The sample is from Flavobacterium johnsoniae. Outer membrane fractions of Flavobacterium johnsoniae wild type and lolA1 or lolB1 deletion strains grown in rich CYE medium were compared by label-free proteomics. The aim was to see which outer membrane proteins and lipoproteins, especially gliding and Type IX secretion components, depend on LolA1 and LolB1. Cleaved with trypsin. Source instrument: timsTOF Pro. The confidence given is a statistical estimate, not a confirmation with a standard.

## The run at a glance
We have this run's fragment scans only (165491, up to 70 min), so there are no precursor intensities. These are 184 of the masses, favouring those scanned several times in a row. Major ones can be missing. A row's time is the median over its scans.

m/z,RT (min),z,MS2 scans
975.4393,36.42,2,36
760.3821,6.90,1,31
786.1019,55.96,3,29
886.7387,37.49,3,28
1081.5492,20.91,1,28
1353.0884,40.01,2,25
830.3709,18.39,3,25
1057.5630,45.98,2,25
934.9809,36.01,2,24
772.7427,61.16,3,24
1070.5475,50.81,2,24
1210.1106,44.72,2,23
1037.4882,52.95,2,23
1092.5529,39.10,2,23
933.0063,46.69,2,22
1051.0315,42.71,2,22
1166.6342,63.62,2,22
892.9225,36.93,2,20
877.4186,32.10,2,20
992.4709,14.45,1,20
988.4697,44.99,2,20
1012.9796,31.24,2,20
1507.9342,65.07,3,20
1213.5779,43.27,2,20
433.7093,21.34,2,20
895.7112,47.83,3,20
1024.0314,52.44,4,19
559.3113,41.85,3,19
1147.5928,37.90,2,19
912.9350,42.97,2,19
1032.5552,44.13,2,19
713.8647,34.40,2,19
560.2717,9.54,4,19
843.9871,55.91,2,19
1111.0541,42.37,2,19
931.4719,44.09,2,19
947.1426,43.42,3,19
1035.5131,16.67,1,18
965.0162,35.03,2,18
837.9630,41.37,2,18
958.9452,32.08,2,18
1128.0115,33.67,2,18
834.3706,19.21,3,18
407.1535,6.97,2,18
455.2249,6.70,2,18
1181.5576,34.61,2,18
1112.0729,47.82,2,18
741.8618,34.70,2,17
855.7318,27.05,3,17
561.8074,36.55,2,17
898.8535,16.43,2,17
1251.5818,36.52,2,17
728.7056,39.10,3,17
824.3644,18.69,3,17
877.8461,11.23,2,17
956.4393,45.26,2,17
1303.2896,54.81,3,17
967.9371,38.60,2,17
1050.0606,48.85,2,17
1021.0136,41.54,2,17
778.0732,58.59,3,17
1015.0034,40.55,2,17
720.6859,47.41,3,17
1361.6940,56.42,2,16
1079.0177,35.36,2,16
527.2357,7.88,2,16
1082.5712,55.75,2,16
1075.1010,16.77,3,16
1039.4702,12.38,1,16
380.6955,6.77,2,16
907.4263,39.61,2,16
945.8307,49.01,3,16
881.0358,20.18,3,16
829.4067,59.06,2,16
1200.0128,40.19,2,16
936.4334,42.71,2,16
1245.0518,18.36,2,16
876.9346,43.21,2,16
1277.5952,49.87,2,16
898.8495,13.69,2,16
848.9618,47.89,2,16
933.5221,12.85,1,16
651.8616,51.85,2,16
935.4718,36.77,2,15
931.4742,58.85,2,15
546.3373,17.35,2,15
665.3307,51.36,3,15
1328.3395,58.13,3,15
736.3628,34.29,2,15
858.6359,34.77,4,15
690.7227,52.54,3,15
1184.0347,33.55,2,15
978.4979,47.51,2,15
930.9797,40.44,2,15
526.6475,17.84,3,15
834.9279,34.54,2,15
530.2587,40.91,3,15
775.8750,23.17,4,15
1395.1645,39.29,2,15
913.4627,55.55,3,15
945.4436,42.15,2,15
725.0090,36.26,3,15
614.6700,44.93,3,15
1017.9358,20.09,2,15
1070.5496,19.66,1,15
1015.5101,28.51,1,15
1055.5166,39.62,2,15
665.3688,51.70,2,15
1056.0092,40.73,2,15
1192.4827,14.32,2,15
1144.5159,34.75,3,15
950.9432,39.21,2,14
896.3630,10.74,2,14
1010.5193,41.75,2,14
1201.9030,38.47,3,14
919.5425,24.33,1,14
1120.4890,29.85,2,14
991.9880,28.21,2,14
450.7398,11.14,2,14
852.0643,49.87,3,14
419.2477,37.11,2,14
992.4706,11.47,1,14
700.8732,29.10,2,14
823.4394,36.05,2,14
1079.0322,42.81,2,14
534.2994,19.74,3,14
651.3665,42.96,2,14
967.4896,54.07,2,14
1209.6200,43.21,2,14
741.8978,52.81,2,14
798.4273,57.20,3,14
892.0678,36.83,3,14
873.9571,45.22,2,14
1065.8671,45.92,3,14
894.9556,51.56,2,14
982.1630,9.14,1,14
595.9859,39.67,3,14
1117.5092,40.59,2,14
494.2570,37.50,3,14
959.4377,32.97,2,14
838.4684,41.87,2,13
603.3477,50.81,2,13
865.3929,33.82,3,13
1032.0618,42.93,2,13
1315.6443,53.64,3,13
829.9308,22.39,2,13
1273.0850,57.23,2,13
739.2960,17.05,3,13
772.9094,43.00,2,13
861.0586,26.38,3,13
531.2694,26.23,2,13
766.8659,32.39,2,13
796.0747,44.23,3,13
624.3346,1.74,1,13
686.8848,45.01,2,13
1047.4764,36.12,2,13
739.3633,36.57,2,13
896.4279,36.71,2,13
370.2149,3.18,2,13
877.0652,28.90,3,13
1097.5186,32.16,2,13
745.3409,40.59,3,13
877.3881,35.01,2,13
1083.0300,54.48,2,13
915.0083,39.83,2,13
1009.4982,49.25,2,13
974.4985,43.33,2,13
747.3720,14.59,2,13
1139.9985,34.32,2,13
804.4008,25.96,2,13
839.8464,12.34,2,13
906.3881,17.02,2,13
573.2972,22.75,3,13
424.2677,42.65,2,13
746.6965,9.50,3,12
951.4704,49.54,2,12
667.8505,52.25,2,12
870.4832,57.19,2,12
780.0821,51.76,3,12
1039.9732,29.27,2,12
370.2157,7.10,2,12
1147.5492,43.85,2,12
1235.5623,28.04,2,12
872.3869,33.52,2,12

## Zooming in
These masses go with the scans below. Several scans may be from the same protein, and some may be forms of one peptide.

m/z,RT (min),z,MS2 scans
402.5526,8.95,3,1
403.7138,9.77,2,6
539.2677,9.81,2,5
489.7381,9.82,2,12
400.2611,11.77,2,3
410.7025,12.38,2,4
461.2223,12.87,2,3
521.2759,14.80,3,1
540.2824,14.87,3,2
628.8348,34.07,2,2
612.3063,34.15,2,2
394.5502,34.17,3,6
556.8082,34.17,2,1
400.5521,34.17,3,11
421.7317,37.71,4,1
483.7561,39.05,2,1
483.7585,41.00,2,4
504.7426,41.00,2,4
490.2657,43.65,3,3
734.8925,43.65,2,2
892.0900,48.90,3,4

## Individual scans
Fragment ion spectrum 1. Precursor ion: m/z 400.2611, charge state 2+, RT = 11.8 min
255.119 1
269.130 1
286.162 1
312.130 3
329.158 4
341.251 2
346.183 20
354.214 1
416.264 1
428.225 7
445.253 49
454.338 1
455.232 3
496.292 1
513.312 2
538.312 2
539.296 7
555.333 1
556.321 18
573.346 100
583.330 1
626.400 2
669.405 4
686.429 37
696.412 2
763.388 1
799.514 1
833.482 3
Peak labels:
346.183: y3
445.253: y4
573.346: y5
686.429: y6
454.338: b4
329.158: y3-17
428.225: y4-17
556.321: y5-17
669.405: y6-17
799.514: parent
Leading candidate: IIKVGNR
Confidence: very high, 99%
Protein: Large ribosomal subunit protein bL17 (rplQ, A5FN14)

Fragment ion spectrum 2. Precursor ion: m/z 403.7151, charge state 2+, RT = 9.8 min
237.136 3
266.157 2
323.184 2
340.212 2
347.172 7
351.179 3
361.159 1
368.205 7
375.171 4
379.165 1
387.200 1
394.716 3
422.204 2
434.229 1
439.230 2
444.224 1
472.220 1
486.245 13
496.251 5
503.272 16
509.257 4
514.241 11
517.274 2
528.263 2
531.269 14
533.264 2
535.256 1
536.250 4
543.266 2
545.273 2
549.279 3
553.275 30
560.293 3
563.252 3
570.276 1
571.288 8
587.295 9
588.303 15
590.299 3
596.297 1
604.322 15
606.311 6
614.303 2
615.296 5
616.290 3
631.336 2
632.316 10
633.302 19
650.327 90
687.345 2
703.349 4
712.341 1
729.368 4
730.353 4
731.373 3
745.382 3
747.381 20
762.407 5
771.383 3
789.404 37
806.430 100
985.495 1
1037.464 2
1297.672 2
Peak labels:
439.230: y3
496.251: y4
553.275: y5
650.327: y6
368.205: b4
531.269: b5
632.316: b6
422.204: y3-17
536.250: y5-17
633.302: y6-17
237.136: b2-17
351.179: b4-17
514.241: b5-17
614.303: b6-18
615.296: b6-17
340.212: a4
503.272: a5
604.322: a6
394.716: parent-18(2+)
806.430: parent
379.165: int. GGYT
Leading candidate: RPGGYTR
Confidence: very high, 99%
Protein: Large ribosomal subunit protein bL17 (rplQ, A5FN14)

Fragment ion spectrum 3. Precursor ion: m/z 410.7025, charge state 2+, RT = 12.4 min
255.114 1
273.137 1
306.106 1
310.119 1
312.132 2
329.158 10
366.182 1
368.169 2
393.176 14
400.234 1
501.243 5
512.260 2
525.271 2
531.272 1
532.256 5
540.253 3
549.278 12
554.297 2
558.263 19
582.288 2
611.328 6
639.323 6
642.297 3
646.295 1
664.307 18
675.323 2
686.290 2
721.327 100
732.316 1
Peak labels:
393.176: y4
549.278: y5
664.307: y6
721.327: y7
525.271: b5
582.288: b6
639.323: b7
532.256: y5-17
646.295: y6-18
611.328: a7
329.158: int. GDR
Leading candidate: VGDRPGGY
Confidence: very high, 99%
Protein: Large ribosomal subunit protein bL17 (rplQ, A5FN14)

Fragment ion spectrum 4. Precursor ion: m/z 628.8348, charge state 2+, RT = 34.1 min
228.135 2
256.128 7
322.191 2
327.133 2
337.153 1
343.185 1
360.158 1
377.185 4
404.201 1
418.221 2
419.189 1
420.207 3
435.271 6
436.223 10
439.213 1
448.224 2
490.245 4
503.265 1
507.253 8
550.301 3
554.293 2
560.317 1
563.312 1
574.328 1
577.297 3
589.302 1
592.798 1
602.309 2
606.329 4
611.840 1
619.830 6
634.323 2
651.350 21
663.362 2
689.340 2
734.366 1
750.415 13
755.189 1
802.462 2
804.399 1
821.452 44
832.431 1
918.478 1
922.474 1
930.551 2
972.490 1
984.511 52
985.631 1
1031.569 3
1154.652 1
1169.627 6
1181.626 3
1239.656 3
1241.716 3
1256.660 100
Peak labels:
322.191: y2
435.271: y3
550.301: y4
651.350: y5
750.415: y6
821.452: y7
984.511: y8
1169.627: y9
436.223: b3
507.253: b4
606.329: b5
634.323: y5-17
256.128: b2-17
419.189: b3-17
589.302: b5-17
804.399: b7-18
619.830: parent-18(2+)
1256.660: parent
Leading candidate: SK(cam)YAVTDLFR
Confidence: high, 85%
Could also be: anything else (very low, 15%)
Protein: Large ribosomal subunit protein bL17 (rplQ, A5FN14)

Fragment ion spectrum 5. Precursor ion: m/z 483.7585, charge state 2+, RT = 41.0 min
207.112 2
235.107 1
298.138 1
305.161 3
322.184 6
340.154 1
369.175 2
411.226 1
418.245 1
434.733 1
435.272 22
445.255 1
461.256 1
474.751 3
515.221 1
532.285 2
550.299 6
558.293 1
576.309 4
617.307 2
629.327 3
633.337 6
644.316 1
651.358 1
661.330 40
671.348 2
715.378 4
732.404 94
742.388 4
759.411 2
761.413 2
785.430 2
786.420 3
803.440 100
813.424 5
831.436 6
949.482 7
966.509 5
Relative to scan 4, the neutral mass is about 290.15 Da lighter. Shared peaks include that scan's y2, y3 and y4.
Peak labels:
322.184: y2
435.272: y3
550.299: y4
633.337: y5
732.404: y6
803.440: y7
235.107: b2
305.161: y2-17
418.245: y3-17
532.285: y4-18
715.378: y6-17
785.430: y7-18
786.420: y7-17
207.112: a2
474.751: parent-18(2+)
966.509: parent
298.138: int. VT(-h2o)D
369.175: int. AVT(-h2o)D
411.226: int. VT(-h2o)DL
Leading candidate: YAVT(-h2o)DLFR
Confidence: high, 85%
Could also be: YAVTD(-h2o)LFR (very low, 5%)
Protein: Large ribosomal subunit protein bL17 (rplQ, A5FN14)

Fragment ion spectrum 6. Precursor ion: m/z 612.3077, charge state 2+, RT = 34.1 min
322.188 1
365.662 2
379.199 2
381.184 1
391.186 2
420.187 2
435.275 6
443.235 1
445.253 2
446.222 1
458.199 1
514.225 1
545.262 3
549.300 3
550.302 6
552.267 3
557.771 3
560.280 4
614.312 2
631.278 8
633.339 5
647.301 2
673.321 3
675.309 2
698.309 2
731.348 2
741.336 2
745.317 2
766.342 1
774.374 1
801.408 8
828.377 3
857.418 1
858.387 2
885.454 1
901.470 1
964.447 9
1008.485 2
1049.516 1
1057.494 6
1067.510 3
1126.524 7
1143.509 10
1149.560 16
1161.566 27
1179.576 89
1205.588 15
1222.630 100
Peak labels:
322.188: y2
435.275: y3
675.309: y5
774.374: y6
1008.485: y8
379.199: b3
549.300: b5
828.377: y7-17
560.280: y9-17(2+)
Leading candidate: SKYAVTDLFR with an aluminium ion in place of three protons (+23.958 Da) (unlocalised)
Confidence: low, 40%
Could also be: anything else (low, 60%)
Protein: Large ribosomal subunit protein bL17 (rplQ, A5FN14), if the peptide is right

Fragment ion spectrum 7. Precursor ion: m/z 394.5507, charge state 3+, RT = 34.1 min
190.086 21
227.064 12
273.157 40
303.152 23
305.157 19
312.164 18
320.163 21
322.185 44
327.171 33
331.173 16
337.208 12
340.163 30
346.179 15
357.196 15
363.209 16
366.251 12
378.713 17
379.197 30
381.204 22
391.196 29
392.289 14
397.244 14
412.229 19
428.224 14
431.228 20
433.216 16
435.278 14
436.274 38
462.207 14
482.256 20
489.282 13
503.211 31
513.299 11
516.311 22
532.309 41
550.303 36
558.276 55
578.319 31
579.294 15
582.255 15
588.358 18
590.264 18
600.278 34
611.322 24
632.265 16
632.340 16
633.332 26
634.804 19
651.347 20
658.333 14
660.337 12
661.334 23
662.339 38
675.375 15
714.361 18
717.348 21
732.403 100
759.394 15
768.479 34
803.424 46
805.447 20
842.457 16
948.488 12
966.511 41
Relative to scan 4, the neutral mass is about 75.02 Da lighter. The peaks in common include scan 4's y2, y3 and y4.
Peak labels:
322.185: y2
435.278: y3
550.303: y4
633.332: y5
732.403: y6
966.511: y8
379.197: b3
632.340: b6
305.157: y2-17
948.488: y8-18
433.216: b4-17
842.457: b8-18
Leading candidate: SKYAVT(-h2o)DLFR
Confidence: moderate, 80%
Could also be: anything else (very low, 20%)
Protein: Large ribosomal subunit protein bL17 (rplQ, A5FN14), if the peptide is right

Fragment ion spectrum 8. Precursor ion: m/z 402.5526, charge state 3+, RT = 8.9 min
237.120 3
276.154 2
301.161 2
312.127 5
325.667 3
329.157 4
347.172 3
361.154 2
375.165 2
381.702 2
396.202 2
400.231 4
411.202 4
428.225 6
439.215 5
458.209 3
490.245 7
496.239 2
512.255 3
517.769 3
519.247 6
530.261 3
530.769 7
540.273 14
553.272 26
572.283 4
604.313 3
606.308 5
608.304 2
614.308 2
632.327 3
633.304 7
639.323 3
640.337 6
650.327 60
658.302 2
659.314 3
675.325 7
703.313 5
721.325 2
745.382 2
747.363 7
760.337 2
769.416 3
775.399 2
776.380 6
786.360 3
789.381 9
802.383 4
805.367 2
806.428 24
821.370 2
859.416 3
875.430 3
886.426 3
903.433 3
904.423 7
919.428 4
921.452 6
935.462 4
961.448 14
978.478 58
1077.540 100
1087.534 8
Peak labels:
553.272: y5
650.327: y6
325.667: y6(2+)
806.428: y7
921.452: y8
978.478: y9
1077.540: y10
633.304: y6-17
904.423: y8-17
961.448: y9-17
329.157: int. GDR
375.165: int. PGGY
428.225: int. VGDR
Leading candidate: KVGDRPGGYTR
Confidence: very high, 98%
Protein: Large ribosomal subunit protein bL17 (rplQ, A5FN14)

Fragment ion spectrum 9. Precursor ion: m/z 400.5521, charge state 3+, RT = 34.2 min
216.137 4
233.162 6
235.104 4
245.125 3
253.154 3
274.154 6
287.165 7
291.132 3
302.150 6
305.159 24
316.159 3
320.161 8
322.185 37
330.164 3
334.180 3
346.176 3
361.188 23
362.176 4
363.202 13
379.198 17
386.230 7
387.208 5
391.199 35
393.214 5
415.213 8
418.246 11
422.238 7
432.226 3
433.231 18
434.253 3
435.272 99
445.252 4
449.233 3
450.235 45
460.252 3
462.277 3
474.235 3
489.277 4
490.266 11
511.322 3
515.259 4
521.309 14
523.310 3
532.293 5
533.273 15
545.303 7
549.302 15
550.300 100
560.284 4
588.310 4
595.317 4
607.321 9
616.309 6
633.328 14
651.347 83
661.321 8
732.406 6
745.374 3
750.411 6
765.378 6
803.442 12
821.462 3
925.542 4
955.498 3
Relative to scan 4, the neutral mass is about 57.02 Da lighter. The peaks in common include scan 4's y2, y3, y4, y5, y6 and y7. Moved by the same mass: scan 4's b3 to 379.198, b4 to 450.235, b5 to 549.302.
Peak labels:
322.185: y2
435.272: y3
550.300: y4
651.347: y5
750.411: y6
821.462: y7
216.137: b2
379.198: b3
450.235: b4
549.302: b5
765.378: b7
305.159: y2-17
418.246: y3-17
532.293: y4-18
533.273: y4-17
732.406: y6-18
803.442: y7-18
361.188: b3-18
362.176: b3-17
432.226: b4-18
633.328: b6-17
422.238: a4
521.309: a5
330.164: int. TDL
363.202: int. KYA
Leading candidate: SKYAVTDLFR
Confidence: very high, 99%
Protein: Large ribosomal subunit protein bL17 (rplQ, A5FN14)

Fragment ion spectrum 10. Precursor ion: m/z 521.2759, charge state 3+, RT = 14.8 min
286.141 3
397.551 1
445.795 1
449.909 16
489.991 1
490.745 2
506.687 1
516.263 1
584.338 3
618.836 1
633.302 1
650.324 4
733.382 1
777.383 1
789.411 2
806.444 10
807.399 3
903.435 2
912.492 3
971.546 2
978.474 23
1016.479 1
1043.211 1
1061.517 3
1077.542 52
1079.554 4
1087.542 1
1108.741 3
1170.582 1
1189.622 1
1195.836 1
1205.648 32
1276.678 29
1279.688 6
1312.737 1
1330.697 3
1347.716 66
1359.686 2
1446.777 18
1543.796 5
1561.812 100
Relative to scan 8, this peptide measures about 356.17 Da heavier. Shared peaks include scan 8's y6, y9 and y10.
Peak labels:
650.324: y6
978.474: y9
1077.542: y10
1205.648: y11
1276.678: y12
1347.716: y13
449.909: y13(3+)
1446.777: y14
286.141: b3
584.338: b6
912.492: b9
633.302: y6-17
789.411: y7-17
903.435: y8-18
1330.697: y13-17
1561.812: parent
Leading candidate: DVAAKVGDRPGGYTR
Confidence: very high, 99%
Protein: Large ribosomal subunit protein bL17 (rplQ, A5FN14)

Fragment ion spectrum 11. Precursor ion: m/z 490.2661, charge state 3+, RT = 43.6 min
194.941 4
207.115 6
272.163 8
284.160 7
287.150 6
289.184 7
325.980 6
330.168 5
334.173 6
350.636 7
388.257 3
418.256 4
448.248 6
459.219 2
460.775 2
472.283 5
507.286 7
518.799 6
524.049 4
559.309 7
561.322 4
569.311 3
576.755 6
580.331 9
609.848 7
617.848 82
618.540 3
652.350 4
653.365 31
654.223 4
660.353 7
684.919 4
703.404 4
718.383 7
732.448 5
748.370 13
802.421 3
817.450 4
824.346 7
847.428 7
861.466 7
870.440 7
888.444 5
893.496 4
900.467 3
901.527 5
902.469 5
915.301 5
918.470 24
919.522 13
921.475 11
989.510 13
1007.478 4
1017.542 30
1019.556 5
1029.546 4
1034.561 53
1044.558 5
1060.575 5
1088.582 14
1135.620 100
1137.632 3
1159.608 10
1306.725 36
Peak labels:
289.184: y3
388.257: y4
919.522: y8
1034.561: y9
1135.620: y10
617.848: y11(2+)
653.365: y12(2+)
334.173: b3
272.163: y3-17
901.527: y8-18
1017.542: y9-17
559.309: y10-18(2+)
207.115: a2
330.168: int. TDL
Leading candidate: YAVTDLFRDVAAK
Confidence: very high, 99%
Protein: Large ribosomal subunit protein bL17 (rplQ, A5FN14)

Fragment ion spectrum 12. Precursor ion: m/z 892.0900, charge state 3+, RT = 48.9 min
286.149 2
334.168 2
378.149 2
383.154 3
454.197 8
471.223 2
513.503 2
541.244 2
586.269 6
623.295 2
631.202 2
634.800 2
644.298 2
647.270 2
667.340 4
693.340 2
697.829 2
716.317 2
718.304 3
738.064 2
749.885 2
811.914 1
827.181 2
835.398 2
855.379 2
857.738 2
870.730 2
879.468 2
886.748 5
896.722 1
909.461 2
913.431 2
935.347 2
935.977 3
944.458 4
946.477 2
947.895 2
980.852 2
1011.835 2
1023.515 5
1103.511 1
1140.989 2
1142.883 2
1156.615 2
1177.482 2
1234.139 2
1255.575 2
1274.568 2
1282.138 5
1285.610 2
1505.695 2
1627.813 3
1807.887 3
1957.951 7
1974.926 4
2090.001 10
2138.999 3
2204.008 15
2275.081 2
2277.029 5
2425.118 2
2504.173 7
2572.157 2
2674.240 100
Peak labels:
667.340: y6
334.168: y6(2+)
909.461: y8
1023.515: y9
1285.610: y11
1957.951: y17
2204.008: y19
2275.081: y20
2504.173: y22
471.223: b5
935.347: b9
1177.482: b11
634.800: y11-17(2+)
383.154: b4-17
454.197: b5-17
1255.575: b23-18(2+)
2674.240: parent
Leading candidate: LGDNADMAM(ox)IELVDFNELYN(deam)GGKK
Confidence: low, 60%
Could also be: LGDNADM(ox)AMIELVDFNELYN(deam)GGKK (very low, 20%); anything else (very low, 20%)
Protein: Large ribosomal subunit protein bL17 (rplQ, A5FN14), if the peptide is right

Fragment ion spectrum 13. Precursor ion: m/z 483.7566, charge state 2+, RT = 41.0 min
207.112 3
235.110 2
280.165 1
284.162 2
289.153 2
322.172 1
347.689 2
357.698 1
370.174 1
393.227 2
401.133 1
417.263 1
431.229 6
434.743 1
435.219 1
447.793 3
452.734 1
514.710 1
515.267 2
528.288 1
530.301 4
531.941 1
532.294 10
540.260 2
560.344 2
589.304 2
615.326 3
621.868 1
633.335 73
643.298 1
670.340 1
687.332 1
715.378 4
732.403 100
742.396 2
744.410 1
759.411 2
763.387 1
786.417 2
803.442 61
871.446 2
The same precursor as scan 5 and at about the same time. A modification may sit on another residue here, which would move the fragments between the two sites. Shared peaks include scan 5's b2, y5, y6 and y7.
Peak labels:
532.294: y4
633.335: y5
732.403: y6
803.442: y7
235.110: b2
435.219: b4
417.263: y3-18
515.267: y4-17
615.326: y5-18
715.378: y6-17
357.698: y6-18(2+)
786.417: y7-17
207.112: a2
Leading candidate: YAVTD(-h2o)LFR
Confidence: low, 60%
Could also be: anything else (low, 40%)
Protein: Large ribosomal subunit protein bL17 (rplQ, A5FN14), if the peptide is right

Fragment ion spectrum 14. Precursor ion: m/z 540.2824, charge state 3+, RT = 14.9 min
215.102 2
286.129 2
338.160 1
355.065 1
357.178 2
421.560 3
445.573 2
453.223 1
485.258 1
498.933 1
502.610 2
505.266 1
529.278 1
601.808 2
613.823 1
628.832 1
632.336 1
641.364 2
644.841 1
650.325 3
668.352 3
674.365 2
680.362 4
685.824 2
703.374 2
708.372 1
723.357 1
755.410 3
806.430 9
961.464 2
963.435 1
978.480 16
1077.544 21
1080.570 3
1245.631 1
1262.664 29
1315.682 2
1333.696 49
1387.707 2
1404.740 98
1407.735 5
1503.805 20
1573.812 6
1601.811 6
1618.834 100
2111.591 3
Relative to scan 10, the neutral mass is about 57.02 Da heavier. Shared peaks include scan 10's y6, y9 and y10. Shifted by that mass: that scan's b6 to 641.364, y11 to 1262.664, y12 to 1333.696, y13 to 1404.740, y14 to 1503.805.
Peak labels:
650.325: y6
806.430: y7
978.480: y9
1077.544: y10
1262.664: y11
1333.696: y12
1404.740: y13
1503.805: y14
215.102: b2
357.178: b4
641.364: b6
485.258: b9(2+)
1245.631: y11-17
1315.682: y12-18
1387.707: y13-17
1618.834: parent
Leading candidate: DVAAK(cam)VGDRPGGYTR
Confidence: moderate, 75%
Could also be: anything else (very low, 25%)
Protein: Large ribosomal subunit protein bL17 (rplQ, A5FN14), if the peptide is right

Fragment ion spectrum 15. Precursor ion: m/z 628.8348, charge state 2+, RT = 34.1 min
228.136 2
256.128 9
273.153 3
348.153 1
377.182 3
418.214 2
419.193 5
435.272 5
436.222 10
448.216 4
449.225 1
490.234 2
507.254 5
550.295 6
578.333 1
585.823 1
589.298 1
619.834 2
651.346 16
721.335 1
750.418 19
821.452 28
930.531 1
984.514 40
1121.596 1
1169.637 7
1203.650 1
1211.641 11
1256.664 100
Same precursor as scan 4 and at about the same time. Shared peaks include scan 4's b4, y3, y4, y5, y6, y7, y8 and y9.
Peak labels:
435.272: y3
550.295: y4
651.346: y5
750.418: y6
821.452: y7
984.514: y8
1169.637: y9
273.153: b2
436.222: b3
507.254: b4
256.128: b2-17
418.214: b3-18
419.193: b3-17
490.234: b4-17
589.298: b5-17
619.834: parent-18(2+)
1256.664: parent
Leading candidate: SK(cam)YAVTDLFR
Confidence: high, 85%
Could also be: anything else (very low, 15%)
Protein: Large ribosomal subunit protein bL17 (rplQ, A5FN14)

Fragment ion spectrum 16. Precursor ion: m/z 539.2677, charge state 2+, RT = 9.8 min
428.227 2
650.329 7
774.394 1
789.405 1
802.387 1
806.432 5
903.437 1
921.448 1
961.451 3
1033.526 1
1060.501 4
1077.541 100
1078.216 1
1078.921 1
Against scan 2, this peptide measures about 271.11 Da heavier. Shared peaks include that scan's y6. Moved by the same mass: scan 2's b5 to 802.387 (b8 here), b6 to 903.437 (b9 here).
Peak labels:
650.329: y6
806.432: y7
428.227: b4
802.387: b8
903.437: b9
789.405: y7-17
961.451: y9-17
774.394: a8
Leading candidate: VGDRPGGYTR
Confidence: high, 90%
Protein: Large ribosomal subunit protein bL17 (rplQ, A5FN14)

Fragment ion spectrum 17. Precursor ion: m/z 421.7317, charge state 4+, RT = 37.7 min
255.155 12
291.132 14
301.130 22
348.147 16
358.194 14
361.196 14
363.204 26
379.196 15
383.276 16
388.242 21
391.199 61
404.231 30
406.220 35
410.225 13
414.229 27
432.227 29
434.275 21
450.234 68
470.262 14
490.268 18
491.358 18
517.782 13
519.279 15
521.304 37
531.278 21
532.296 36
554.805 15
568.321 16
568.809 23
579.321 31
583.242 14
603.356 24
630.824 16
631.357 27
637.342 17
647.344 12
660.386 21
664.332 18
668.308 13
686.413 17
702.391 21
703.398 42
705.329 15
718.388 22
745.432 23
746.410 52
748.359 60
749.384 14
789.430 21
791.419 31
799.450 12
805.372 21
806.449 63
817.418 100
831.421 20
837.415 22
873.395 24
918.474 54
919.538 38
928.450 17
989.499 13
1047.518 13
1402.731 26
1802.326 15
Against scan 9, this peptide measures about 484.26 Da heavier. The peaks in common include scan 9's b3 and b4. Moved by the same mass: scan 9's y2 to 806.449 (y7 here), y3 to 919.538 (y8 here).
Peak labels:
806.449: y7
919.538: y8
517.782: y9(2+)
490.268: y13(3+)
379.196: b3
450.234: b4
789.430: y7-17
432.227: b4-18
748.359: b7-17
Leading candidate: SKYAVTDLFRDVAAK
Confidence: high, 90%
Protein: Large ribosomal subunit protein bL17 (rplQ, A5FN14)

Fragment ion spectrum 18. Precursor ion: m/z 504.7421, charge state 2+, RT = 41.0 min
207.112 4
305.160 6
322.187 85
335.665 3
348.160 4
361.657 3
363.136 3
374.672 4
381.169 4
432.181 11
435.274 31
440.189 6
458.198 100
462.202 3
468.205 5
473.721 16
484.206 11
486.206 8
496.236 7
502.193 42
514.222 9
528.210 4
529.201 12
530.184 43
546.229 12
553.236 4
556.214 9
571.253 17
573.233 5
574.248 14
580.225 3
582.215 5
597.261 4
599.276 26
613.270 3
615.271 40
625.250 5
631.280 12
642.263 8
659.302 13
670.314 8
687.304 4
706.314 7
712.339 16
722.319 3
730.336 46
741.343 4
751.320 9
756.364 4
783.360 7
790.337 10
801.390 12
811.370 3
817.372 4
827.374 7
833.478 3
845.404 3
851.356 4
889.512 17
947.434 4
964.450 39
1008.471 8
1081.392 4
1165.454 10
Relative to scan 5, the neutral mass is about 41.97 Da heavier. Shared peaks include scan 5's y2 and y3. Shifted by that mass: that scan's y7 to 845.404.
Peak labels:
322.187: y2
435.274: y3
574.248: y4
845.404: y7
687.304: b6
305.160: y2-17
756.364: y6-18
207.112: a2
659.302: a6
496.236: parent-17(2+)
1008.471: parent
Leading candidate: YAVTDLFR plus an aluminium ion in place of three protons (+23.958 Da), site not determined
Confidence: high, 90%
Protein: Large ribosomal subunit protein bL17 (rplQ, A5FN14)

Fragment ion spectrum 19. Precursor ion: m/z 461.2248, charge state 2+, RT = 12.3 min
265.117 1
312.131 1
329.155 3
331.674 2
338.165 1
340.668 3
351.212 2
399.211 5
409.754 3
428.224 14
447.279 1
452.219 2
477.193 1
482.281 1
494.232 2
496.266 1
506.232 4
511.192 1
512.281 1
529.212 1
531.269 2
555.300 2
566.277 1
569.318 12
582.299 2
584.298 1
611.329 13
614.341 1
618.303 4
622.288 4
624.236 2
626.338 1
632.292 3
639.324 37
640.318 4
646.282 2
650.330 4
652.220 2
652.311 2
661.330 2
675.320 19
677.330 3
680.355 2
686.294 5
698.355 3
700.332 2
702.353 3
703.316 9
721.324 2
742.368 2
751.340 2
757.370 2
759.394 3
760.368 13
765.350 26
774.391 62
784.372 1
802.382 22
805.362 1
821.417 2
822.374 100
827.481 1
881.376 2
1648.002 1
Against scan 3, this peptide measures about 101.04 Da heavier. Recurring here: scan 3's b6 and b7. Shifted by that mass: that scan's y4 to 494.232 (y5 here), y5 to 650.330 (y6 here), y6 to 765.350 (y7 here), y7 to 822.374 (y8 here).
Peak labels:
494.232: y5
650.330: y6
765.350: y7
822.374: y8
428.224: b4
582.299: b6
639.324: b7
802.382: b8
265.117: y2-18
622.288: b7-17
784.372: b8-18
611.329: a7
774.391: a8
452.219: parent-18(2+)
329.155: int. GDR
Leading candidate: VGDRPGGYT
Confidence: very high, 99%
Protein: Large ribosomal subunit protein bL17 (rplQ, A5FN14)

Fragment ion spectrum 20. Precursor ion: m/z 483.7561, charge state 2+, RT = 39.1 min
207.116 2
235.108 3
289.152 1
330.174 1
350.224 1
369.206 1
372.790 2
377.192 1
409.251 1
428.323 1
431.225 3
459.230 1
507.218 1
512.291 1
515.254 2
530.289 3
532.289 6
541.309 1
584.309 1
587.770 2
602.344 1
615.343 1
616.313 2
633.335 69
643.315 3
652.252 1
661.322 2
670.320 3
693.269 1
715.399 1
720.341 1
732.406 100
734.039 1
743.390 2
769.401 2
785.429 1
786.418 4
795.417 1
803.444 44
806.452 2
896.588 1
Same precursor as scan 5, but 2 min earlier. A modification may sit on another residue here, which would move the fragments between the two sites. Recurring here: scan 5's b2, y5, y6 and y7.
Peak labels:
532.289: y4
633.335: y5
732.406: y6
803.444: y7
235.108: b2
616.313: y5-17
785.429: y7-18
786.418: y7-17
207.116: a2
Leading candidate: YAVTD(-h2o)LFR
Confidence: moderate, 80%
Could also be: anything else (very low, 20%)
Protein: Large ribosomal subunit protein bL17 (rplQ, A5FN14), if the peptide is right

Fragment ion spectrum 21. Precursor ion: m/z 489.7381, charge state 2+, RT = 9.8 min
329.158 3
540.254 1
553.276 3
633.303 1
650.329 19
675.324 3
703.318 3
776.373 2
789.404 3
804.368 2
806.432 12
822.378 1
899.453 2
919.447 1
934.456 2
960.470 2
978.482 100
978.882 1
Against scan 16, the neutral mass is about 99.06 Da lighter. Shared peaks include that scan's y6 and y7. Moved by the same mass: scan 16's b8 to 703.318 (b7 here), b9 to 804.368 (b8 here).
Peak labels:
553.276: y5
650.329: y6
806.432: y7
329.158: b3
540.254: b6
703.318: b7
804.368: b8
633.303: y6-17
789.404: y7-17
675.324: a7
776.373: a8
978.482: parent
Leading candidate: GDRPGGYTR
Confidence: very high, 99%
Protein: Large ribosomal subunit protein bL17 (rplQ, A5FN14)

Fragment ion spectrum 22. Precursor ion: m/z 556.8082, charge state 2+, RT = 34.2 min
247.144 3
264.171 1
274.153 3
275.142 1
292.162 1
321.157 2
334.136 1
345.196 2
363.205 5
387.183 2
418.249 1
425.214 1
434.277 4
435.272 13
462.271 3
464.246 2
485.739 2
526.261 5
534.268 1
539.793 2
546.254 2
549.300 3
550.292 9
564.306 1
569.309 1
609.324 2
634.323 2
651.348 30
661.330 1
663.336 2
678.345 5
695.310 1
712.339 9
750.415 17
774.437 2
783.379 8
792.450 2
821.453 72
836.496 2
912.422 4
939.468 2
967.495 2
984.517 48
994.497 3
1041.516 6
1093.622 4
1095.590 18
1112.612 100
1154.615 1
Compared with scan 9, this peptide measures about 87.03 Da lighter. Shared peaks include scan 9's y3, y5, y6 and y7. Shifted by that mass: that scan's b3 to 292.162 (b2 here), b4 to 363.205 (b3 here), b5 to 462.271 (b4 here), b7 to 678.345 (b6 here).
Peak labels:
435.272: y3
651.348: y5
750.415: y6
821.453: y7
984.517: y8
292.162: b2
363.205: b3
462.271: b4
678.345: b6
418.249: y3-17
634.323: y5-17
967.495: y8-17
274.153: b2-18
275.142: b2-17
345.196: b3-18
264.171: a2
434.277: a4
1112.612: parent
Leading candidate: KYAVTDLFR
Confidence: very high, 99%
Protein: Large ribosomal subunit protein bL17 (rplQ, A5FN14)

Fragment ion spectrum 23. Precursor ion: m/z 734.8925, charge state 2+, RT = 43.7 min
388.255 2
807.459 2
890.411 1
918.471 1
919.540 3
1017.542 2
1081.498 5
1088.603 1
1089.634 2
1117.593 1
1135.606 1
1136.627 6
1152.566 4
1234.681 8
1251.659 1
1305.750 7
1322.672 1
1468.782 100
Same neutral mass as scan 11, in a different charge state and at about the same time. Recurring here: scan 11's y4, y8 and y10.
Peak labels:
388.255: y4
919.540: y8
1135.606: y10
1234.681: y11
1251.659: b11
1322.672: b12
1017.542: y9-17
1117.593: y10-18
1468.782: parent
Leading candidate: YAVTDLFRDVAAK
Confidence: high, 90%
Protein: Large ribosomal subunit protein bL17 (rplQ, A5FN14)

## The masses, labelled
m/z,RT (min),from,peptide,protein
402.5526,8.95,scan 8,KVGDRPGGYTR,rplQ
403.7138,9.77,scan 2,RPGGYTR,rplQ
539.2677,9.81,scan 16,VGDRPGGYTR,rplQ
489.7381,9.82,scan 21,GDRPGGYTR,rplQ
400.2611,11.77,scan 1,IIKVGNR,rplQ
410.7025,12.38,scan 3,VGDRPGGY,rplQ
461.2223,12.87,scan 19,VGDRPGGYT,rplQ
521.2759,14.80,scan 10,DVAAKVGDRPGGYTR,rplQ
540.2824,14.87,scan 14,DVAAK(cam)VGDRPGGYTR (uncertain),"rplQ, if the peptide is right"
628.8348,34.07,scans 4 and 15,SK(cam)YAVTDLFR,rplQ
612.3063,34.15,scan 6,"SKYAVTDLFR, carrying an aluminium ion in place of three protons (+23.958 Da) at an undetermined site (only a guess)","rplQ, if the peptide is right"
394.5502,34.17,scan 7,SKYAVT(-h2o)DLFR (uncertain),"rplQ, if the peptide is right"
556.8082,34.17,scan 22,KYAVTDLFR,rplQ
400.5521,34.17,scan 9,SKYAVTDLFR,rplQ
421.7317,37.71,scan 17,SKYAVTDLFRDVAAK,rplQ
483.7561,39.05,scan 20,YAVTD(-h2o)LFR (uncertain),"rplQ, if the peptide is right"
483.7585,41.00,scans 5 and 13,YAVT(-h2o)DLFR (site uncertain),rplQ
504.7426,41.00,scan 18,"YAVTDLFR, carrying an aluminium ion in place of three protons (+23.958 Da) at an undetermined site",rplQ
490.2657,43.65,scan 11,YAVTDLFRDVAAK,rplQ
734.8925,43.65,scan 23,YAVTDLFRDVAAK,rplQ
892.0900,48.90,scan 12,LGDNADMAM(ox)IELVDFNELYN(deam)GGKK (uncertain),"rplQ, if the peptide is right"

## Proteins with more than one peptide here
- Scans 1, 2, 3, 4, 5, 8, 9, 10, 11, 15, 16, 17, 18, 19, 21, 22 and 23: 13 peptides of Large ribosomal subunit protein bL17 (rplQ, A5FN14). These scans cover residues 72-103 of its 163 residues. Scans 6, 7, 12, 13, 14 and 20 may belong here too.